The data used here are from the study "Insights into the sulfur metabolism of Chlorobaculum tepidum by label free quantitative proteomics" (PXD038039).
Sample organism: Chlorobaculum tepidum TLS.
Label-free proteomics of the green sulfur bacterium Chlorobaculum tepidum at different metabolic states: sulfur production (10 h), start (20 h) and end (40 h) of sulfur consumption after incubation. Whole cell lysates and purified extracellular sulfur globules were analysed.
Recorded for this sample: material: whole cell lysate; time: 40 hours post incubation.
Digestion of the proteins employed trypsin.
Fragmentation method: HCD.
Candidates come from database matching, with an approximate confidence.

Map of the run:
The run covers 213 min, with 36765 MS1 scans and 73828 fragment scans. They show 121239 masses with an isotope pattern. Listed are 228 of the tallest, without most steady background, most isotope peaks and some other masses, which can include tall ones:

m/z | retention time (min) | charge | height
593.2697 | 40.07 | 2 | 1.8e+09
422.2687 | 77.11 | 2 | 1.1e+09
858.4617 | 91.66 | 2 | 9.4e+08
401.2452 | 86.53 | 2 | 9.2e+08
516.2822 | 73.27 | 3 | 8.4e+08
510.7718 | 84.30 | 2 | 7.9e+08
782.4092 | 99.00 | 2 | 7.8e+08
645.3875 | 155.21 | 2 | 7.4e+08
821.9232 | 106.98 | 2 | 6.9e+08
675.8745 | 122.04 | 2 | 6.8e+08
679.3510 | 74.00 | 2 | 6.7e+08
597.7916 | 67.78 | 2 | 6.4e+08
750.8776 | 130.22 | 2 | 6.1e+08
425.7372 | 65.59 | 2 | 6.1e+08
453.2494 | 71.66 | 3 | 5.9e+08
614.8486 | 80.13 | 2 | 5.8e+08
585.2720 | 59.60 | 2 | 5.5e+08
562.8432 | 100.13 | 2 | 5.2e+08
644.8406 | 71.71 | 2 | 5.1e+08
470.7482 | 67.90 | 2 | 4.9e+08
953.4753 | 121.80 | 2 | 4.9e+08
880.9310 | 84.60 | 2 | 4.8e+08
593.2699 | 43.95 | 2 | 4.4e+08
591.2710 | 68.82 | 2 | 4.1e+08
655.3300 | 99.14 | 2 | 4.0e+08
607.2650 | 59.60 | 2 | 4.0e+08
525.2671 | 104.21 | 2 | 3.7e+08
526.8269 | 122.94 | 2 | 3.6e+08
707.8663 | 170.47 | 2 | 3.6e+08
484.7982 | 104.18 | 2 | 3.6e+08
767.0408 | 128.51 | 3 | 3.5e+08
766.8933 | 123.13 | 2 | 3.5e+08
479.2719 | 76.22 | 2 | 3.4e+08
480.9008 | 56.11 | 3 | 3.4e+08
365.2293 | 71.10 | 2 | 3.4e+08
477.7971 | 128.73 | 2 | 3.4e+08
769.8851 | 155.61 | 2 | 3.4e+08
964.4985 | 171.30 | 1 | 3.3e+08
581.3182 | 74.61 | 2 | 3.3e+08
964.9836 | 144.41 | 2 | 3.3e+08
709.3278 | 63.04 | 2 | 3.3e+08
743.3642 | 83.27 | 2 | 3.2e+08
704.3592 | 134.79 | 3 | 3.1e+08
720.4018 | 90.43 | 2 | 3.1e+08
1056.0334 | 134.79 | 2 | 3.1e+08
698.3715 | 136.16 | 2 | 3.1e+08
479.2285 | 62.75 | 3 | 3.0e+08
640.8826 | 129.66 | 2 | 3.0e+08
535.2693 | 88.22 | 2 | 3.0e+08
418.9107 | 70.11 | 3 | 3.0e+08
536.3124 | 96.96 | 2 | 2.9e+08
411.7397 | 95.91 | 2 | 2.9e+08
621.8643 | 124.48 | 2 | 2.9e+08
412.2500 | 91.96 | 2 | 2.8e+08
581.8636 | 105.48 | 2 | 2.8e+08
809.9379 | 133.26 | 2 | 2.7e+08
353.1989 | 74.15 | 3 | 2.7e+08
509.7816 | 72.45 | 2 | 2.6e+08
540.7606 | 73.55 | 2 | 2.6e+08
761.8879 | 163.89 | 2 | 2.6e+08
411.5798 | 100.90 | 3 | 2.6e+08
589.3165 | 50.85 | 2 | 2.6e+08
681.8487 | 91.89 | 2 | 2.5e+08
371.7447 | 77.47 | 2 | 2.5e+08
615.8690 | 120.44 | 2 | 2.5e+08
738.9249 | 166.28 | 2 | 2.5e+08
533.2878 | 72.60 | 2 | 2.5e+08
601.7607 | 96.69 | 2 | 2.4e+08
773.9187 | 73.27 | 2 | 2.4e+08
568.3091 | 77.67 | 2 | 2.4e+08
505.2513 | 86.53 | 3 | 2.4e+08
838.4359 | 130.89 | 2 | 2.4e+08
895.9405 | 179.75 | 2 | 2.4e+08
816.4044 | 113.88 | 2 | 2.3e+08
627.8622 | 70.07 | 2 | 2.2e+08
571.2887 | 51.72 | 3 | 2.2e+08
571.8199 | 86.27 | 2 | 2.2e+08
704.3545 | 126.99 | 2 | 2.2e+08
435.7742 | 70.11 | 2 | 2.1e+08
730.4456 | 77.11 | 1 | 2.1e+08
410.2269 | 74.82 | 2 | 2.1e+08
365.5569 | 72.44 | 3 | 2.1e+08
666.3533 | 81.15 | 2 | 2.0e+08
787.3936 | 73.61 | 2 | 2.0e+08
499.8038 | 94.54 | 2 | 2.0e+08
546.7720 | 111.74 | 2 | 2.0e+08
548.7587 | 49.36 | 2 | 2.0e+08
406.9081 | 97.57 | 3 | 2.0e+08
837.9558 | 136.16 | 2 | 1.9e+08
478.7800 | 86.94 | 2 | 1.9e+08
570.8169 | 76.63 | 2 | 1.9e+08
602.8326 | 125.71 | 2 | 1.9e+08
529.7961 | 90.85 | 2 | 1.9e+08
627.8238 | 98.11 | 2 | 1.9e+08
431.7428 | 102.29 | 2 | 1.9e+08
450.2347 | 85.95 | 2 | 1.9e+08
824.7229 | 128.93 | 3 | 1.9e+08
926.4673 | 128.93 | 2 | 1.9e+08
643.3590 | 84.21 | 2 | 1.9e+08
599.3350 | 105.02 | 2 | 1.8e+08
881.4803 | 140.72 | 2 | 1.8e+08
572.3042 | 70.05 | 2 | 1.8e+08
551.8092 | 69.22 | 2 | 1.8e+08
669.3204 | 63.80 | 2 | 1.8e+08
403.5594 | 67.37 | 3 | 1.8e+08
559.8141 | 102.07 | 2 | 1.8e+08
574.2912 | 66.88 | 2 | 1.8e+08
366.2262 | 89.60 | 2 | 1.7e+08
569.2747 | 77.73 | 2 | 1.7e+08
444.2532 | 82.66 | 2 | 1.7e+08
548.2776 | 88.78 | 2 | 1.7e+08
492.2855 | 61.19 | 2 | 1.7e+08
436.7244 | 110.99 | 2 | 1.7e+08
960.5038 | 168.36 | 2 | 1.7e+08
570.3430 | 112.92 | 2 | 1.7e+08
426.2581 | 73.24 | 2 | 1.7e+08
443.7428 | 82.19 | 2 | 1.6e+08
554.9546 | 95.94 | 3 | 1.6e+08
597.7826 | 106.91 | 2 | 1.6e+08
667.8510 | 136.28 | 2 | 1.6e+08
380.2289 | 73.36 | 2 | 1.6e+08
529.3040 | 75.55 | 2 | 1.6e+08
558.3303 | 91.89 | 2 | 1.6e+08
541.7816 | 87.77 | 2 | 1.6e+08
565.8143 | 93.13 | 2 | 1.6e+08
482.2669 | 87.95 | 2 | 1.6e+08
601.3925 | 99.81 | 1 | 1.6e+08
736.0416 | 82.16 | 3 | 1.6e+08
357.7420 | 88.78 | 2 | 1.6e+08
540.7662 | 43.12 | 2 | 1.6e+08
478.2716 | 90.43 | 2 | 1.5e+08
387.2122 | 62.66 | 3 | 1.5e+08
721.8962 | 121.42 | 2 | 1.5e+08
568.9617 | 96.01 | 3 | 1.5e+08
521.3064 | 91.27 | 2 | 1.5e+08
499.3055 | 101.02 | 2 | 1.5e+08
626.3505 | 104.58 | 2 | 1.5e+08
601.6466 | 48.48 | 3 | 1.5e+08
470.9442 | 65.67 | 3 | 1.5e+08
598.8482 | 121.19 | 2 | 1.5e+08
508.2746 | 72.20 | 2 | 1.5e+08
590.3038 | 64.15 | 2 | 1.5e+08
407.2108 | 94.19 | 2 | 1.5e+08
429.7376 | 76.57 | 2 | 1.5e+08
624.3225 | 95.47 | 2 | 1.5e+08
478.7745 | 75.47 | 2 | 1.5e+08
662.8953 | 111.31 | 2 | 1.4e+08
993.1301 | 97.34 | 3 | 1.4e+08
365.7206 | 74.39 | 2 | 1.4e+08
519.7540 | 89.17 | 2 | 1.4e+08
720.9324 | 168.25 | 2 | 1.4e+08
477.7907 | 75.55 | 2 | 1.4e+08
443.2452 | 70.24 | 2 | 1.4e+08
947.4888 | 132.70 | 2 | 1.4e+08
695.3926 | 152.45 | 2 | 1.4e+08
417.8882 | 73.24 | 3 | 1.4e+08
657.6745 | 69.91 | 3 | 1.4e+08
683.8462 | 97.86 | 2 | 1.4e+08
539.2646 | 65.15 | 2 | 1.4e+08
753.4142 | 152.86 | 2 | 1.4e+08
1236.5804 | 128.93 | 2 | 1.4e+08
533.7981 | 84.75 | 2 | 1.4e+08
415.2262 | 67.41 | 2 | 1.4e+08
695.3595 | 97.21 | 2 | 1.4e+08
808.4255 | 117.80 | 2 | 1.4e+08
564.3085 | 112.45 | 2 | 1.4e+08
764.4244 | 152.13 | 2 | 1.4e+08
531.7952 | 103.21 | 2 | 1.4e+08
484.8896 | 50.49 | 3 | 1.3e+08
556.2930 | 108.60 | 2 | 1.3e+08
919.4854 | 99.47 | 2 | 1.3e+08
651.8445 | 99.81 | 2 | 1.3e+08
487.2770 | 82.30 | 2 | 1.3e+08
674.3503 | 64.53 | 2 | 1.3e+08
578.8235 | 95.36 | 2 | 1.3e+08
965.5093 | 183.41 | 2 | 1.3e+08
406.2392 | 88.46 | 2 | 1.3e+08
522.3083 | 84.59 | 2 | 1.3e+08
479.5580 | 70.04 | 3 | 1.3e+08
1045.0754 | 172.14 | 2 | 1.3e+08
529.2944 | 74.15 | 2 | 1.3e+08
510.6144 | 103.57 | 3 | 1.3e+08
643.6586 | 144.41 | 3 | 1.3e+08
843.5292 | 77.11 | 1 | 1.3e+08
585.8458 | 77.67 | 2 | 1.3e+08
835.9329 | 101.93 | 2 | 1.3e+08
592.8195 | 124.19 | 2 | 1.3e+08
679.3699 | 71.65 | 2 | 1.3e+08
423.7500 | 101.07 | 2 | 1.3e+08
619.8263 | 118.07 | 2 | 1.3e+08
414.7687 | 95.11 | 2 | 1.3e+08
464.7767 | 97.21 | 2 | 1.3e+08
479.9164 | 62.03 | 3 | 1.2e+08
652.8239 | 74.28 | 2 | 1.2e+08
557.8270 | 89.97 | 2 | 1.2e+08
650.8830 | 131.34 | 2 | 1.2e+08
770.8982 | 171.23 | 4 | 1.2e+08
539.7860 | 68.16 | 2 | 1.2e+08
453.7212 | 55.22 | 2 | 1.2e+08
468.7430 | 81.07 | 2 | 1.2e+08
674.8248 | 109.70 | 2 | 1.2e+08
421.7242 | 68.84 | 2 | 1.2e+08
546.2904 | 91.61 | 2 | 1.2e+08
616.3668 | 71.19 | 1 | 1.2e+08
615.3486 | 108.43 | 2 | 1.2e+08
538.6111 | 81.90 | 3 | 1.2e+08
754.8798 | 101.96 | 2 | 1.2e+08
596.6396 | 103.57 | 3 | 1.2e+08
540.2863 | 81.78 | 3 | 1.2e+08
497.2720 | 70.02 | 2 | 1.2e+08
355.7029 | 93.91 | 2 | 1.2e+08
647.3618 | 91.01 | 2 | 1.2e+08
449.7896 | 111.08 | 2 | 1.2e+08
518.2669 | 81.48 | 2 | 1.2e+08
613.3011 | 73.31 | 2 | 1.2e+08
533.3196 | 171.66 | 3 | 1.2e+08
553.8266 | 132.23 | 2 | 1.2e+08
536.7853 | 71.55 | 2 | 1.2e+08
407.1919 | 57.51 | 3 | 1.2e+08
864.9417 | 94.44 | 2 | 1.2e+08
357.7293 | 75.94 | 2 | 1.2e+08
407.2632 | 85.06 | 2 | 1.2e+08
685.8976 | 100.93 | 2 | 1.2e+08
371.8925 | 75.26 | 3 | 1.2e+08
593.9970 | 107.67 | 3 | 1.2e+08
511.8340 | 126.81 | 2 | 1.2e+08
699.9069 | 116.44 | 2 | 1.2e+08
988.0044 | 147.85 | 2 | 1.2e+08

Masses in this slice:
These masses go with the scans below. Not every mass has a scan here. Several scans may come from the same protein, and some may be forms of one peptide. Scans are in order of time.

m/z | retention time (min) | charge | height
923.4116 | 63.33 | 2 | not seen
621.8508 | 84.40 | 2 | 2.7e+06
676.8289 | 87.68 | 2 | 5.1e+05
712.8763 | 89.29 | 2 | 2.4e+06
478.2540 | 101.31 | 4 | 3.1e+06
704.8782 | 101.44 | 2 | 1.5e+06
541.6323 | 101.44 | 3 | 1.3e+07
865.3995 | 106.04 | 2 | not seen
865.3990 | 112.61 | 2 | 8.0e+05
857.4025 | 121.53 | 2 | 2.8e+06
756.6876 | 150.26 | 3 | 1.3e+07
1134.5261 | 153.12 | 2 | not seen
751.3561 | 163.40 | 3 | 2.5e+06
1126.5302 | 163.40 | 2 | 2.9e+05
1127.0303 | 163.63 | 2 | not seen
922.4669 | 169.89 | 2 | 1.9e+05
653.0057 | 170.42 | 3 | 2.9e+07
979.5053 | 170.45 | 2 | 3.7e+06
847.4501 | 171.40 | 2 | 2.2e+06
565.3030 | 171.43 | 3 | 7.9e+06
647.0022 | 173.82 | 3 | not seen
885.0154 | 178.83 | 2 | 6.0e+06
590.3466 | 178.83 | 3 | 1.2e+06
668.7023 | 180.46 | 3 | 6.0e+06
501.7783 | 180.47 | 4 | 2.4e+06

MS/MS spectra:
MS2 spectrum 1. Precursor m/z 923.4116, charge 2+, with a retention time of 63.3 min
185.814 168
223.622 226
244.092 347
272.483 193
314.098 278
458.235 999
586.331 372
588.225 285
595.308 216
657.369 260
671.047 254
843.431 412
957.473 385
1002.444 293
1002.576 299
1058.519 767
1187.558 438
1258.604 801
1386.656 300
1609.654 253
Proposed sequence: DTDQQAETNGEAKPARD 99%
From: Polyribonucleotide nucleotidyltransferase (pnp, Q8KBY3)
Fragment assignments: int DQ 244.092, b3-H2O 314.098, y4 458.235, y5 586.331, b5 588.225, y6 657.369, y8 843.431, y9 957.473, y10 1058.519, y11 1187.558, y12 1258.604, y13 1386.656

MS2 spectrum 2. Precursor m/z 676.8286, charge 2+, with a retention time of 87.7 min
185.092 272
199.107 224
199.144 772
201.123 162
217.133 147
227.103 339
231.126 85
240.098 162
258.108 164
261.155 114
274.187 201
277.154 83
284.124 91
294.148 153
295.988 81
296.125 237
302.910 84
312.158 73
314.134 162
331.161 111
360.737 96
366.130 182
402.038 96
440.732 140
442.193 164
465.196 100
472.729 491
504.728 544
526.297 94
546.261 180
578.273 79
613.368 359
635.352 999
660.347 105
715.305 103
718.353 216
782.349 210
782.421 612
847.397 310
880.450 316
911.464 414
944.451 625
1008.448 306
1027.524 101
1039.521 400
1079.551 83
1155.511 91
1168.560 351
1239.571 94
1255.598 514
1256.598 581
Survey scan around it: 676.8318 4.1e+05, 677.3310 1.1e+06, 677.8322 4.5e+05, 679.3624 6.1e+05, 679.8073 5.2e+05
Proposed sequence: PSEQEFPYTVR 99%
From: Polyribonucleotide nucleotidyltransferase (pnp, Q8KBY3)
Fragment assignments: b2 185.092, y2 274.187, b3-H2O 296.125, b3 314.134, b4 442.193, y5 635.352, y6 782.421, y7 911.464, y8 1039.521, y9 1168.560, y10 1255.598, y10 iso1 1256.598

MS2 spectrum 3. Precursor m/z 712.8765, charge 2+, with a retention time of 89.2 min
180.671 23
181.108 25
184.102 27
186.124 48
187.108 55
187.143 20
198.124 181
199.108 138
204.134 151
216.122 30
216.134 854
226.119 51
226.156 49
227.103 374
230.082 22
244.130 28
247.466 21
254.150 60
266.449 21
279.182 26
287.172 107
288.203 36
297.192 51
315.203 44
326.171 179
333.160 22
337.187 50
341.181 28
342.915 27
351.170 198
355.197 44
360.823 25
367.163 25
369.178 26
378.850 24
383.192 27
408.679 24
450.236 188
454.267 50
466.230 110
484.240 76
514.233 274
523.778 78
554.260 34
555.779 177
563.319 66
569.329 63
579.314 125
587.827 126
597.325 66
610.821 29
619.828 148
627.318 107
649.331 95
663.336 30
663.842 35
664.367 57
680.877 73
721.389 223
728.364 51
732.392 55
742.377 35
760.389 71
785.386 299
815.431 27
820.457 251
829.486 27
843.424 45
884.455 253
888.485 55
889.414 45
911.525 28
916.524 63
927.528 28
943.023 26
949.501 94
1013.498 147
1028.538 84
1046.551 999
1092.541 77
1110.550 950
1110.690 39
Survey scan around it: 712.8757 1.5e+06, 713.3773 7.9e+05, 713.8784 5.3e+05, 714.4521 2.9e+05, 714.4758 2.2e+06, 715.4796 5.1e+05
Proposed sequence: VSKPEVGTIYM(+15.99)GK 99%
From: Polyribonucleotide nucleotidyltransferase (pnp, Q8KBY3)
Fragment assignments: y2-H2O 186.124, b2 187.108, y2 204.134, y3-CH4SO 287.172, b3-H2O 297.192, b3 315.203, int PEV 326.171, y3-H2O 333.160, int KPE-H2O 337.187, y3 351.170, int KPE 355.197, int PEVG 383.192, y4-CH4SO 450.236, int KPEV 454.267, int PEVGT 484.240, y4 514.233, y10-CH4SO++ 523.778, y10++ 555.779, y5-CH4SO 563.319, y11-CH4SO++ 587.827, int PEVGTI 597.325, y11-H2O++ 610.821, y11++ 619.828, y5 627.318, y12++ 663.336, y12++ iso1 663.842, y6-CH4SO 664.367, p-CH4SO++ 680.877, y7-CH4SO 721.389, y6 728.364, y7 785.386, y8-CH4SO 820.457, y8 884.455, b9 911.525, y9-CH4SO 949.501, y9 1013.498, y10-CH4SO 1046.551, y10-H2O 1092.541, y10 1110.550

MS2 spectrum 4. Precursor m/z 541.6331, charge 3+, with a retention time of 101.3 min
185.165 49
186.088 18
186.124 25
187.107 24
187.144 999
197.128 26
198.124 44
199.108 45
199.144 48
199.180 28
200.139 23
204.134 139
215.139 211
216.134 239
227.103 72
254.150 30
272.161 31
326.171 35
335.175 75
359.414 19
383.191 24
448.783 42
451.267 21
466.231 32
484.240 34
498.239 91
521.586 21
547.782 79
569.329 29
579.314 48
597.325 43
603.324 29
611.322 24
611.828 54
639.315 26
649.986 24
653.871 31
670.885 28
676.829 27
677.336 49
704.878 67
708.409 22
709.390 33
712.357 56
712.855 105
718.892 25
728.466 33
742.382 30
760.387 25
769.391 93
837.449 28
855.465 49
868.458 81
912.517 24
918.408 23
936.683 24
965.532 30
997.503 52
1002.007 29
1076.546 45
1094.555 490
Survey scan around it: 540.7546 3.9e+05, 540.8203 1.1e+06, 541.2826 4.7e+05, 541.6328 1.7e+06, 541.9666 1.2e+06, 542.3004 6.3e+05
Proposed sequence: TLVSKPEVGTIYMGK 99%
From: Polyribonucleotide nucleotidyltransferase (pnp, Q8KBY3)
Fragment assignments: y2-H2O 186.124, y2-NH3 187.107, a2 187.144, b2-H2O 197.128, int SK-H2O 198.124, int PE-CO 199.108, y2 204.134, b2 215.139, int SK 216.134, int PE 227.103, int GTI-H2O 254.150, int GTI 272.161, int PEV 326.171, y3 335.175, int PEVG 383.191, int PEVGT 484.240, y4 498.239, y10++ 547.782, int PEVGTI 597.325, y5 611.322, y11++ 611.828, y13++ 704.878, y7 769.391, y8 868.458, y9 997.503, y10-H2O 1076.546, y10 1094.555

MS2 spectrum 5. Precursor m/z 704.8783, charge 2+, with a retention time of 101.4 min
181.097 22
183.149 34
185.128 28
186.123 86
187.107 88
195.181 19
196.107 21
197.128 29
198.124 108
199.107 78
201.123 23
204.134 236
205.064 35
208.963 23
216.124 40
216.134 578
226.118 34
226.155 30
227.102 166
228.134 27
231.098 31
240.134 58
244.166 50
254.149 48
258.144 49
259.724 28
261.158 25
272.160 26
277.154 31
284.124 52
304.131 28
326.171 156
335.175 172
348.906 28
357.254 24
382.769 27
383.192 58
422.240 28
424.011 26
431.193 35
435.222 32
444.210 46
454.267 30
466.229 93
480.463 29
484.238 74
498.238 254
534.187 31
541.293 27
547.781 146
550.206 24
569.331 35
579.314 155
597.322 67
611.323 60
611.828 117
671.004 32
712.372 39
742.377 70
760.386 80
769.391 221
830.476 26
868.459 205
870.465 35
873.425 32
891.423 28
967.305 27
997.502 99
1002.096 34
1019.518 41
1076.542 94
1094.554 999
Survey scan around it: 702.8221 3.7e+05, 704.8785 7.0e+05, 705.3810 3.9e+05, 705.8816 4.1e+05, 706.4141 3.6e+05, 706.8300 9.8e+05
Relative to scan 3, this peptide measures about 16.00 Da lighter. Shared peaks include scan 3's b2 and y2. Shifted by that mass: that scan's y3 to 335.175, y4 to 498.238, y5 to 611.323, y6 to 712.372, y7 to 769.391.
Proposed sequence: VSKPEVGTIYMGK 99%
From: Polyribonucleotide nucleotidyltransferase (pnp, Q8KBY3)
Fragment assignments: y2-H2O 186.123, b2 187.107, int SK-H2O 198.124, int PE-CO 199.107, y2 204.134, int SK 216.134, int KP 226.155, int PE 227.102, int VGT-H2O 240.134, int GTI-H2O 254.149, int VGT 258.144, int GTI 272.160, int IY 277.154, int PEV 326.171, y3 335.175, int PEVG 383.192, int GTIY 435.222, int KPEV 454.267, int PEVGT 484.238, y4 498.238, b5 541.293, y10++ 547.781, int PEVGTI 597.322, y5 611.323, y11++ 611.828, y6 712.372, y7 769.391, y8 868.459, y9 997.502, y10-H2O 1076.542, y10 1094.554

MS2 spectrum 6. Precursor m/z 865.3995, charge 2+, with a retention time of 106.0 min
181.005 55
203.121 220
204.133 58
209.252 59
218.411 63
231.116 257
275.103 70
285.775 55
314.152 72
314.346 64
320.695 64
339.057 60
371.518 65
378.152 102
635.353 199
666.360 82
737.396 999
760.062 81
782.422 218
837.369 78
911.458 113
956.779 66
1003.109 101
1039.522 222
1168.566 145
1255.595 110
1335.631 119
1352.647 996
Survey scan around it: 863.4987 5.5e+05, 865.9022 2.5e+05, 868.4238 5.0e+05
Relative to scan 2, this peptide measures about 377.14 Da heavier. The peaks in common include that scan's y5, y6, y7, y8, y9 and y10.
Proposed sequence: MVM(+15.99)PSEQEFPYTVR 98%
From: Polyribonucleotide nucleotidyltransferase (pnp, Q8KBY3)
Fragment assignments: a2 203.121, b2 231.116, b3-CH4SO 314.152, b3 378.152, y5 635.353, y6 782.422, y7 911.458, y8 1039.522, y9 1168.566, y10 1255.595, y11-NH3 1335.631, y11 1352.647

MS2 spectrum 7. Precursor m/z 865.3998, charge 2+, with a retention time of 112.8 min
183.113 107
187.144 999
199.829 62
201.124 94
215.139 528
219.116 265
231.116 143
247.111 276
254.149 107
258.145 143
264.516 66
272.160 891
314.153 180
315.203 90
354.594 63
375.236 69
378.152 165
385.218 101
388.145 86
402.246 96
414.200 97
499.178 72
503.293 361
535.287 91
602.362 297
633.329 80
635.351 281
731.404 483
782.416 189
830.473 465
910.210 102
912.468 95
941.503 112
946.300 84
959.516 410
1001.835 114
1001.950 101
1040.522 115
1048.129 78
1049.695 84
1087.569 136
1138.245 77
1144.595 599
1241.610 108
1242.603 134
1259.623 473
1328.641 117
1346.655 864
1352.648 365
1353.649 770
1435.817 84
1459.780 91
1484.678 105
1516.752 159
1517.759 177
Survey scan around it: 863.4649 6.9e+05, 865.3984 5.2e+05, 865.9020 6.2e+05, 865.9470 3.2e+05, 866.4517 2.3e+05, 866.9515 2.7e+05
Proposed sequence: M(+15.99)VMPSEQEFPYTVR 50% / MVM(+15.99)PSEQEFPYTVR 40%
The fragments leave the site open.
From: Polyribonucleotide nucleotidyltransferase (pnp, Q8KBY3)
Fragment assignments (top candidate): b2-CH4SO 183.113, a2 219.116, b2 247.111, b3-CH4SO 314.153, y3 375.236, b3 378.152, y5 635.351, y6 782.416, y11 1352.648

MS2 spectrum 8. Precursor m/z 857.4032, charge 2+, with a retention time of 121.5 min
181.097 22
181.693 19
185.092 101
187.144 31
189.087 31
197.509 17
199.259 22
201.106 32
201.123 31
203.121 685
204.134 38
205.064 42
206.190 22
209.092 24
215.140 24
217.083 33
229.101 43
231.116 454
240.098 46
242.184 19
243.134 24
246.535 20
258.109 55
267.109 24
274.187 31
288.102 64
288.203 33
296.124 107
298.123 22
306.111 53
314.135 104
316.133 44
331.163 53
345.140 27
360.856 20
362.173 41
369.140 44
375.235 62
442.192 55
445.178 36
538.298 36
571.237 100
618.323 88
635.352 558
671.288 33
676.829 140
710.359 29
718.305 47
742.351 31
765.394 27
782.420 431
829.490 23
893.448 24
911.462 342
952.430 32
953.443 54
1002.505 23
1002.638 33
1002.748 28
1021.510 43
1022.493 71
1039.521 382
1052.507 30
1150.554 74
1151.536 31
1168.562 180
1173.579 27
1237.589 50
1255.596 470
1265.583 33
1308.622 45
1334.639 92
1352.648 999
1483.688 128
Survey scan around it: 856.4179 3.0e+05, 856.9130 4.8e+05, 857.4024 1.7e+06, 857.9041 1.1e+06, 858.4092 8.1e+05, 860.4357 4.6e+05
Against scan 6, this peptide measures about 15.99 Da lighter. Shared peaks include that scan's b2, y5, y6, y7, y8, y9, y10 and y11.
Proposed sequence: MVMPSEQEFPYTVR 99%
From: Polyribonucleotide nucleotidyltransferase (pnp, Q8KBY3)
Fragment assignments: int PS 185.092, int SE-CO 189.087, int MP-CO 201.106, int TV 201.123, a2 203.121, int SE 217.083, int MP 229.101, b2 231.116, int EQ-H2O 240.098, int EQ 258.109, y2 274.187, int PSE-H2O 296.124, int MPS-H2O 298.123, int PSE 314.135, int MPS 316.133, int SEQ 345.140, int PYT 362.173, y3 375.235, int PSEQ 442.192, int MPSE 445.178, y4 538.298, int PSEQE 571.237, y5-NH3 618.323, y5 635.352, y11++ 676.829, int PSEQEF 718.305, y12++ 742.351, y6-NH3 765.394, y6 782.420, y7-H2O 893.448, y7 911.462, y8-H2O 1021.510, y8-NH3 1022.493, y8 1039.521, y9-H2O 1150.554, y9-NH3 1151.536, y9 1168.562, y10-H2O 1237.589, y10 1255.596, y11-H2O 1334.639, y11 1352.648, y12 1483.688

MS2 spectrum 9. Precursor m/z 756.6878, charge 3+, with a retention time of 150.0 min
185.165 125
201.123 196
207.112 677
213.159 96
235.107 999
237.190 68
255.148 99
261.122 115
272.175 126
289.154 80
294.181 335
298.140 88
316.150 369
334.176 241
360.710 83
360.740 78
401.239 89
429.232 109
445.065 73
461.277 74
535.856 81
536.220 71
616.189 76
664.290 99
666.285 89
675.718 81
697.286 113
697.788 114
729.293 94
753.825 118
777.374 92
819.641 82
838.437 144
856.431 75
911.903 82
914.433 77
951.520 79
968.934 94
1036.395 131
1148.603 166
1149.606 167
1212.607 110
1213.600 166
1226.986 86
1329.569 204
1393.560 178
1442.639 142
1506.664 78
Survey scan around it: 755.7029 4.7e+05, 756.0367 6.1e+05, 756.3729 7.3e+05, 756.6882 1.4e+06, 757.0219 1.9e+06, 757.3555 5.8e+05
Proposed sequence: YAVLSDILGNEDHLGDM(+15.99)DFK 90%
From: Polyribonucleotide nucleotidyltransferase (pnp, Q8KBY3)
Fragment assignments: a2 207.112, b2 235.107, y2 294.181, int LSD-H2O 298.140, int LSD 316.150, b3 334.176, int LSDI 429.232, y6-CH4SO 664.290, y12++ 697.286, y12++ iso1 697.788, y13++ 753.825, y7-CH4SO 777.374, y8-CH4SO 914.433, y12-CH4SO 1329.569, y12 1393.560, y13 1506.664

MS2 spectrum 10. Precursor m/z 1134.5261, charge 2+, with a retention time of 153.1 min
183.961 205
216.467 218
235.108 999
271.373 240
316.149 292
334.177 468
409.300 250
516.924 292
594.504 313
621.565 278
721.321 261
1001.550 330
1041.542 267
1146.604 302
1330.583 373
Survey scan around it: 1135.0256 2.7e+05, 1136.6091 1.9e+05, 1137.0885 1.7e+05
Proposed sequence: YAVLSDILGNEDHLGDM(+15.99)DFK 60%
From: Polyribonucleotide nucleotidyltransferase (pnp, Q8KBY3), if the peptide is right
Fragment assignments: b2 235.108, int LSD 316.149, b3 334.177

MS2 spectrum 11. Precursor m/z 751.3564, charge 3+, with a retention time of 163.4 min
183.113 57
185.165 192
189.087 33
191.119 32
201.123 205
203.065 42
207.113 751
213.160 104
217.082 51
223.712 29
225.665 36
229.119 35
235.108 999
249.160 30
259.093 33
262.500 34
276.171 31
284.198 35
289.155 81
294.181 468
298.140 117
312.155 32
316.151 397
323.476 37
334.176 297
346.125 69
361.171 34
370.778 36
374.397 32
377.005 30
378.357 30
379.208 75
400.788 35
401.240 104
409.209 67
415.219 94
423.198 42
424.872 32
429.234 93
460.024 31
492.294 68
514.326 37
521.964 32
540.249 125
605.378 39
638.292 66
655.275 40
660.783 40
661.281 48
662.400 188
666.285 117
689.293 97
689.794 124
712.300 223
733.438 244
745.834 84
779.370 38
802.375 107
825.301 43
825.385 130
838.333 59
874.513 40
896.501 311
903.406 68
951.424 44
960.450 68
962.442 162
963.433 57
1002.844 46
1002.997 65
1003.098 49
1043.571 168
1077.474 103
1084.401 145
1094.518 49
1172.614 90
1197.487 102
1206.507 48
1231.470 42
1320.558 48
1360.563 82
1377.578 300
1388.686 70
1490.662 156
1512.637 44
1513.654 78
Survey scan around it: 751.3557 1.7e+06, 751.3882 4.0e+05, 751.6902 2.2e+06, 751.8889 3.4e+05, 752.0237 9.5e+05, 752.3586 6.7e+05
Relative to scan 9, the neutral mass is about 15.99 Da lighter. The peaks in common include scan 9's b2, b3 and y2. Shifted by that mass, divided by the ion's charge: scan 9's y12 to 1377.578, y12++ to 689.293, y13 to 1490.662, y13++ to 745.834.
Proposed sequence: YAVLSDILGNEDHLGDMDFK 99%
From: Polyribonucleotide nucleotidyltransferase (pnp, Q8KBY3)
Fragment assignments: int VL-CO 185.165, int SD 203.065, a2 207.113, int VL 213.160, int DI 229.119, b2 235.108, y2-H2O 276.171, int AVL 284.198, y2 294.181, int LSD-H2O 298.140, int LSD 316.151, b3 334.176, y3 409.209, int VLSD 415.219, int DHLG 423.198, int LSDI 429.234, y4 540.249, y5 655.275, y11++ 660.783, y11++ iso1 661.281, y12++ 689.293, y12++ iso1 689.794, y6 712.300, y13++ 745.834, y14++ 802.375, y7 825.385, y16++ 903.406, y8 962.442, y9 1077.474, y10 1206.507, y11 1320.558, y12-NH3 1360.563, y12 1377.578, y13 1490.662
Likely co-fragmented peptide: LSEEFYAGILGFR, 2+, precursor 751.39. Ions: b2 201.123, y3 379.208, y4 492.294, y5 605.378, y6 662.400, y7 733.438, y8 896.501, y9 1043.571, y10 1172.614, y12 1388.686

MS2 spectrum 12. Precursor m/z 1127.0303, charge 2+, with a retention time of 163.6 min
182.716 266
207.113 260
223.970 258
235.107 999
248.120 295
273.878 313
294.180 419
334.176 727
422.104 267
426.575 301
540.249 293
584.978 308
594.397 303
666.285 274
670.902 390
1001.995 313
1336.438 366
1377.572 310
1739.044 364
Proposed sequence: YAVLSDILGNEDHLGDMDFK at M+1 90%
From: Polyribonucleotide nucleotidyltransferase (pnp, Q8KBY3)
Fragment assignments: a2 207.113, b2 235.107, y2 294.180, b3 334.176, y4 540.249, y12 1377.572

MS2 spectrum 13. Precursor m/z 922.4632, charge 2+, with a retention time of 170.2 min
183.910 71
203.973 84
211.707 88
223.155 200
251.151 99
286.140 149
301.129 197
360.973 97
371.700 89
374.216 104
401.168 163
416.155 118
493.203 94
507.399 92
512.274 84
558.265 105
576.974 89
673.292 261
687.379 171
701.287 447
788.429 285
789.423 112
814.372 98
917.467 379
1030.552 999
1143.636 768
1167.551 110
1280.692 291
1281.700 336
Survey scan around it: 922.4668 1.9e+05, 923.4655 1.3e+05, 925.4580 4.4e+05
Proposed sequence: DGLDYHILETALEQAR 99%
From: Polyribonucleotide nucleotidyltransferase (pnp, Q8KBY3)
Fragment assignments: int HI-CO 223.155, int HI 251.151, b3 286.140, int YH 301.129, y3 374.216, b4 401.168, int DYH 416.155, a6 673.292, y6 687.379, b6 701.287, y7 788.429, b7 814.372, y8 917.467, y9 1030.552, y10 1143.636, y11 1280.692, y11 iso1 1281.700

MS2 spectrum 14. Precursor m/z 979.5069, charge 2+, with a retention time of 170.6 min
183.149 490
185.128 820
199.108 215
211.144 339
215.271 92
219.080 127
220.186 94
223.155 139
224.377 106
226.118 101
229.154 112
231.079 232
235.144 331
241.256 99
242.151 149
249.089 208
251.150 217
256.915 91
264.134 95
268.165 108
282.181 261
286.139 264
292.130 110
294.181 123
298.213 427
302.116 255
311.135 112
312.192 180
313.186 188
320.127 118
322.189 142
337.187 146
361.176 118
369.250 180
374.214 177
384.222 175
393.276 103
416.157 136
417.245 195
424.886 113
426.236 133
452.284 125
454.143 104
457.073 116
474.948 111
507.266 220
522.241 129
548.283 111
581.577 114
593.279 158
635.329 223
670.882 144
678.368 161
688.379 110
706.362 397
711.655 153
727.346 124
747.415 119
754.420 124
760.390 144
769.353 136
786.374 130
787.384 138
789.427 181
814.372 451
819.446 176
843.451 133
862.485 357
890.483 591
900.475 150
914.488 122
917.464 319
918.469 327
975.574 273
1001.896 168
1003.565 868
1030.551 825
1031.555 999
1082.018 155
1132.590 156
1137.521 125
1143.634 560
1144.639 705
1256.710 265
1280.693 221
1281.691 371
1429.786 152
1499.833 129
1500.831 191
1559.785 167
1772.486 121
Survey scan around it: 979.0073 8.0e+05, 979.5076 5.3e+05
Proposed sequence: IDGLDYHILETALEQAR at M+1 80%
From: Polyribonucleotide nucleotidyltransferase (pnp, Q8KBY3), if the peptide is right
Fragment assignments: b3 286.139, y3 374.214, y9-NH3++ 507.266, a7 786.374, a7 iso1 787.384, b7 814.372, y8 917.464, y8 iso1 918.469, y9 1030.551, y9 iso1 1031.555, y10 1143.634, y10 iso1 1144.639, y11 1280.693, y11 iso1 1281.691

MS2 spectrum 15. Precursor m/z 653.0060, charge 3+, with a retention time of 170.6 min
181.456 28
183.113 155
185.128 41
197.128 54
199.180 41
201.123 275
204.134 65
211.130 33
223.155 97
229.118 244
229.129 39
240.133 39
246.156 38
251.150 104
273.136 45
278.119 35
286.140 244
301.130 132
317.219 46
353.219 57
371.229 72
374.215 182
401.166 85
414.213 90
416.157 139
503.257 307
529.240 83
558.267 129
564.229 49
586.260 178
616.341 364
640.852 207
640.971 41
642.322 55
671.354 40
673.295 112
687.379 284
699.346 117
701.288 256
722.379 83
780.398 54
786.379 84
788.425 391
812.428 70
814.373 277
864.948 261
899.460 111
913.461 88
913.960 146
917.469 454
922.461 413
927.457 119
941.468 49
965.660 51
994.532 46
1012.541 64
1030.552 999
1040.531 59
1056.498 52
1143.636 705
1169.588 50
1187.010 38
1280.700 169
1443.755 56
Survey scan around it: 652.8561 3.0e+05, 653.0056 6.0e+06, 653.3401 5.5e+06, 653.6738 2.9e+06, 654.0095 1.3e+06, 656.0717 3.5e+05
Compared with scan 13, the neutral mass is about 113.08 Da heavier. Recurring here: that scan's y3, y6, y7, y8, y9, y10 and y11. Shifted by that mass: that scan's b6 to 814.373 (b7 here), b7 to 927.457 (b8 here).
Proposed sequence: IDGLDYHILETALEQAR 99%
From: Polyribonucleotide nucleotidyltransferase (pnp, Q8KBY3)
Fragment assignments: int AL 185.128, a2 201.123, int HI-CO 223.155, b2 229.118, y2-NH3 229.129, y2 246.156, int HI 251.150, int YH-CO 273.136, b3 286.140, int YH 301.130, y3 374.215, int DGLD 401.166, int YHI 414.213, int DYH 416.157, y4 503.257, int LDYH 529.240, y5 616.341, y11++ 640.852, y6 687.379, y12++ 722.379, a7 786.379, y7 788.425, b7 814.373, y15++ 864.948, y8-H2O 899.460, y16-H2O++ 913.461, y16-H2O++ iso1 913.960, y8 917.469, y16++ 922.461, b8 927.457, y9-H2O 1012.541, y9 1030.552, b9 1040.531, y10 1143.636, b10 1169.588, y11 1280.700, y12 1443.755

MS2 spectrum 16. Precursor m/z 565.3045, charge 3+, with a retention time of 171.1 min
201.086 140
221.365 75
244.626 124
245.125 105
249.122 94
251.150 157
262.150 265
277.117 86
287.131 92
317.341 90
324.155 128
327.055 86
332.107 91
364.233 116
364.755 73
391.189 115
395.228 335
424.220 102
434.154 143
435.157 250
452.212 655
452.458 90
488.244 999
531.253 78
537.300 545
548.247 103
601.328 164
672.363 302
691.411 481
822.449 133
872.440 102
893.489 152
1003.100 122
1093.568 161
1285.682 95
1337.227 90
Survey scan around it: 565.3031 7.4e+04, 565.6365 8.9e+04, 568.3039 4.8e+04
Proposed sequence: LHILDVMAEAIPESR 99%
From: Polyribonucleotide nucleotidyltransferase (pnp, Q8KBY3)
Fragment assignments: int AE 201.086, y4++ 244.626, y2-NH3 245.125, b2 251.150, y2 262.150, b3 364.233, y3 391.189, y4 488.244, y5 601.328, y6 672.363, b6 691.411, b7 822.449, y8 872.440, b8 893.489, b10 1093.568, b12-H2O 1285.682

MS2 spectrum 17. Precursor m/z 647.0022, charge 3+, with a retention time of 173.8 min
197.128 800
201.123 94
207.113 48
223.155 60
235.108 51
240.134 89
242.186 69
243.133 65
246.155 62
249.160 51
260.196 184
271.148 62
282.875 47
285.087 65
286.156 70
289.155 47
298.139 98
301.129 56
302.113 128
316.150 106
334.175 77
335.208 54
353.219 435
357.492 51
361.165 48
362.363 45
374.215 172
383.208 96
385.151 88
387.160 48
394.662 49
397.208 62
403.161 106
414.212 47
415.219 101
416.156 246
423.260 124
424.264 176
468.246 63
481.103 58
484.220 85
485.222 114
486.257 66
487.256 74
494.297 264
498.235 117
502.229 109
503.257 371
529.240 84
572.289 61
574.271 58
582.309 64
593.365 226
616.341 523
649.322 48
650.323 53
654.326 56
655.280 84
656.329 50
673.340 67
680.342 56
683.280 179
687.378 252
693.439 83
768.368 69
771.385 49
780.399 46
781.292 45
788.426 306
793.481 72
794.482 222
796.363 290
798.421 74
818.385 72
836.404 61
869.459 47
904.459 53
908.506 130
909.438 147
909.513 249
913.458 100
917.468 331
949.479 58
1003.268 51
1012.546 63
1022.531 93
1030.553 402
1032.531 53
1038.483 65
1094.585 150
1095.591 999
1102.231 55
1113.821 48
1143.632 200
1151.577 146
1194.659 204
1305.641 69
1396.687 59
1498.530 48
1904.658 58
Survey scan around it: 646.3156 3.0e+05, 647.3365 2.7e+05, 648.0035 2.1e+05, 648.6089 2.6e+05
Proposed sequence: IDGLD(-18.01)YHILETALEQAR 45% / ID(-18.01)GLDYHILETALEQAR 40%
The fragments leave the site open.
From: Polyribonucleotide nucleotidyltransferase (pnp, Q8KBY3)
Fragment assignments (top candidate): a2 201.123, y2 246.155, y3 374.215, int YHI 414.212, int LETA 415.219, y4 503.257, y5 616.341, y6 687.378, a7 768.368, y7 788.426, b7 796.363, y16-H2O++ 904.459, b8 909.438, y16++ 913.458, y8 917.468, y9-H2O 1012.546, b9 1022.531, y9 1030.553, y10 1143.632, b10 1151.577, b12-H2O 1305.641

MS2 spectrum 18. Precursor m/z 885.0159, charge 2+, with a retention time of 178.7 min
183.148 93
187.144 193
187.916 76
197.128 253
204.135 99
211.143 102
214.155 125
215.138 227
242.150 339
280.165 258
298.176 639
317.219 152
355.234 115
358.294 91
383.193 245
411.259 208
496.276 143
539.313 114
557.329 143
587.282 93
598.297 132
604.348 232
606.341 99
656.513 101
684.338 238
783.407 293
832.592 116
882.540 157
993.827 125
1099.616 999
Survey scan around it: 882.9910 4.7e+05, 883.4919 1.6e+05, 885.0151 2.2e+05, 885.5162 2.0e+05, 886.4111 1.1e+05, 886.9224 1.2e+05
Proposed sequence: LTTIQIPVDAIGMVIGK 90%
From: Polyribonucleotide nucleotidyltransferase (pnp, Q8KBY3)
Fragment assignments: int IP-CO 183.148, a2 187.144, b2-H2O 197.128, y2 204.135, int IP 211.143, int IQ-CO 214.155, b2 215.138, int IQ 242.150, b3-H2O 298.176, y3 317.219, int IQI 355.234, int PVDA 383.193, b4-H2O 411.259, int PVDAI 496.276, b5-H2O 539.313, b5 557.329, y6 604.348, y11 1099.616

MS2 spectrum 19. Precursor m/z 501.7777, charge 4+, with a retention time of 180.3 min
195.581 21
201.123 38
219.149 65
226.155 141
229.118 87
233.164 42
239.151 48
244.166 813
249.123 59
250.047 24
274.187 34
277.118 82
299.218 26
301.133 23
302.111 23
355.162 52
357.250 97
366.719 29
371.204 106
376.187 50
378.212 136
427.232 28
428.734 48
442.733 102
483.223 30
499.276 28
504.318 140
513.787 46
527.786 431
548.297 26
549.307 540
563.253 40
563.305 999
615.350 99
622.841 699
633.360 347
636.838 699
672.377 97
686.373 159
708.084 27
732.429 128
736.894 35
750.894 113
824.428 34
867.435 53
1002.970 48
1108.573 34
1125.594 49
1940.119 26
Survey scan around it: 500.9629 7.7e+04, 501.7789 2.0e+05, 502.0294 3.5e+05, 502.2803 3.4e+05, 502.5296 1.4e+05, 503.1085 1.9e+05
Proposed sequence: VRDIRDELGAFVEFLPK 99%
From: Polyribonucleotide nucleotidyltransferase (pnp, Q8KBY3)
Fragment assignments: int DI-CO 201.123, y2-H2O 226.155, int DI 229.118, b2-NH3 239.151, y2 244.166, int EF-CO 249.123, int EF 277.118, y3 357.250, y6++ 366.719, b3 371.204, int FVE 376.187, b6++ 378.212, b7++ 442.733, b8++ 499.276, y4 504.318, b9++ 527.786, b10++ 563.305, y5-H2O 615.350, y5 633.360, b11++ 636.838, b12++ 686.373, y6 732.429, b13++ 750.894, b14++ 824.428, b7-NH3 867.435, b10-NH3 1108.573, b10 1125.594

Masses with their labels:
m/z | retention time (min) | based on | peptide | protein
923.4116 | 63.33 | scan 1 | DTDQQAETNGEAKPARD | pnp
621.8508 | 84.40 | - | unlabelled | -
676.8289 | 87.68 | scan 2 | PSEQEFPYTVR | pnp
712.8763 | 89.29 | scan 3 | VSKPEVGTIYM(+15.99)GK | pnp
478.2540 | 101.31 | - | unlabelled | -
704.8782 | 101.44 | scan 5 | VSKPEVGTIYMGK | pnp
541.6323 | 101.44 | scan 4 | TLVSKPEVGTIYMGK | pnp
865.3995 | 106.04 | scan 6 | MVM(+15.99)PSEQEFPYTVR | pnp
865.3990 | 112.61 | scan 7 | M(+15.99)VMPSEQEFPYTVR (site uncertain) | pnp
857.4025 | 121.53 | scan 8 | MVMPSEQEFPYTVR | pnp
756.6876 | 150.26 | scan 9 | YAVLSDILGNEDHLGDM(+15.99)DFK | pnp
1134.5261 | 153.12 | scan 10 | YAVLSDILGNEDHLGDM(+15.99)DFK (uncertain) | pnp, if the peptide is right
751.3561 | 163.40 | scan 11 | YAVLSDILGNEDHLGDMDFK | pnp
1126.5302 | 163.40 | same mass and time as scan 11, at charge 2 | YAVLSDILGNEDHLGDMDFK | pnp
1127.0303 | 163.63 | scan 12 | YAVLSDILGNEDHLGDMDFK at M+1 | pnp
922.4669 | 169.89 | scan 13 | DGLDYHILETALEQAR | pnp
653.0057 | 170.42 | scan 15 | IDGLDYHILETALEQAR | pnp
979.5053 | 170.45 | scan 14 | IDGLDYHILETALEQAR at M+1 (uncertain) | pnp, if the peptide is right
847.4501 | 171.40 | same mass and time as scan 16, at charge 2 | LHILDVMAEAIPESR | pnp
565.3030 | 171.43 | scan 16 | LHILDVMAEAIPESR | pnp
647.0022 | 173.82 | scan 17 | IDGLD(-18.01)YHILETALEQAR (site uncertain) | pnp
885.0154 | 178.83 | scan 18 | LTTIQIPVDAIGMVIGK | pnp
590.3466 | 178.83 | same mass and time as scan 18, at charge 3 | LTTIQIPVDAIGMVIGK | pnp
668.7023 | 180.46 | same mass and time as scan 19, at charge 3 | VRDIRDELGAFVEFLPK | pnp
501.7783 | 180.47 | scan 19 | VRDIRDELGAFVEFLPK | pnp

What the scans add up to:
- Scans 1, 2, 3, 4, 5, 6, 7, 8, 9, 11, 12, 13, 15, 16, 17, 18 and 19: 11 peptides of Polyribonucleotide nucleotidyltransferase (pnp, Q8KBY3). These scans cover residues 430-443, 492-511, 528-544, 548-562, 572-588, 631-662 and 717-733 of its 733 residues. Scans 10 and 14 may belong here too.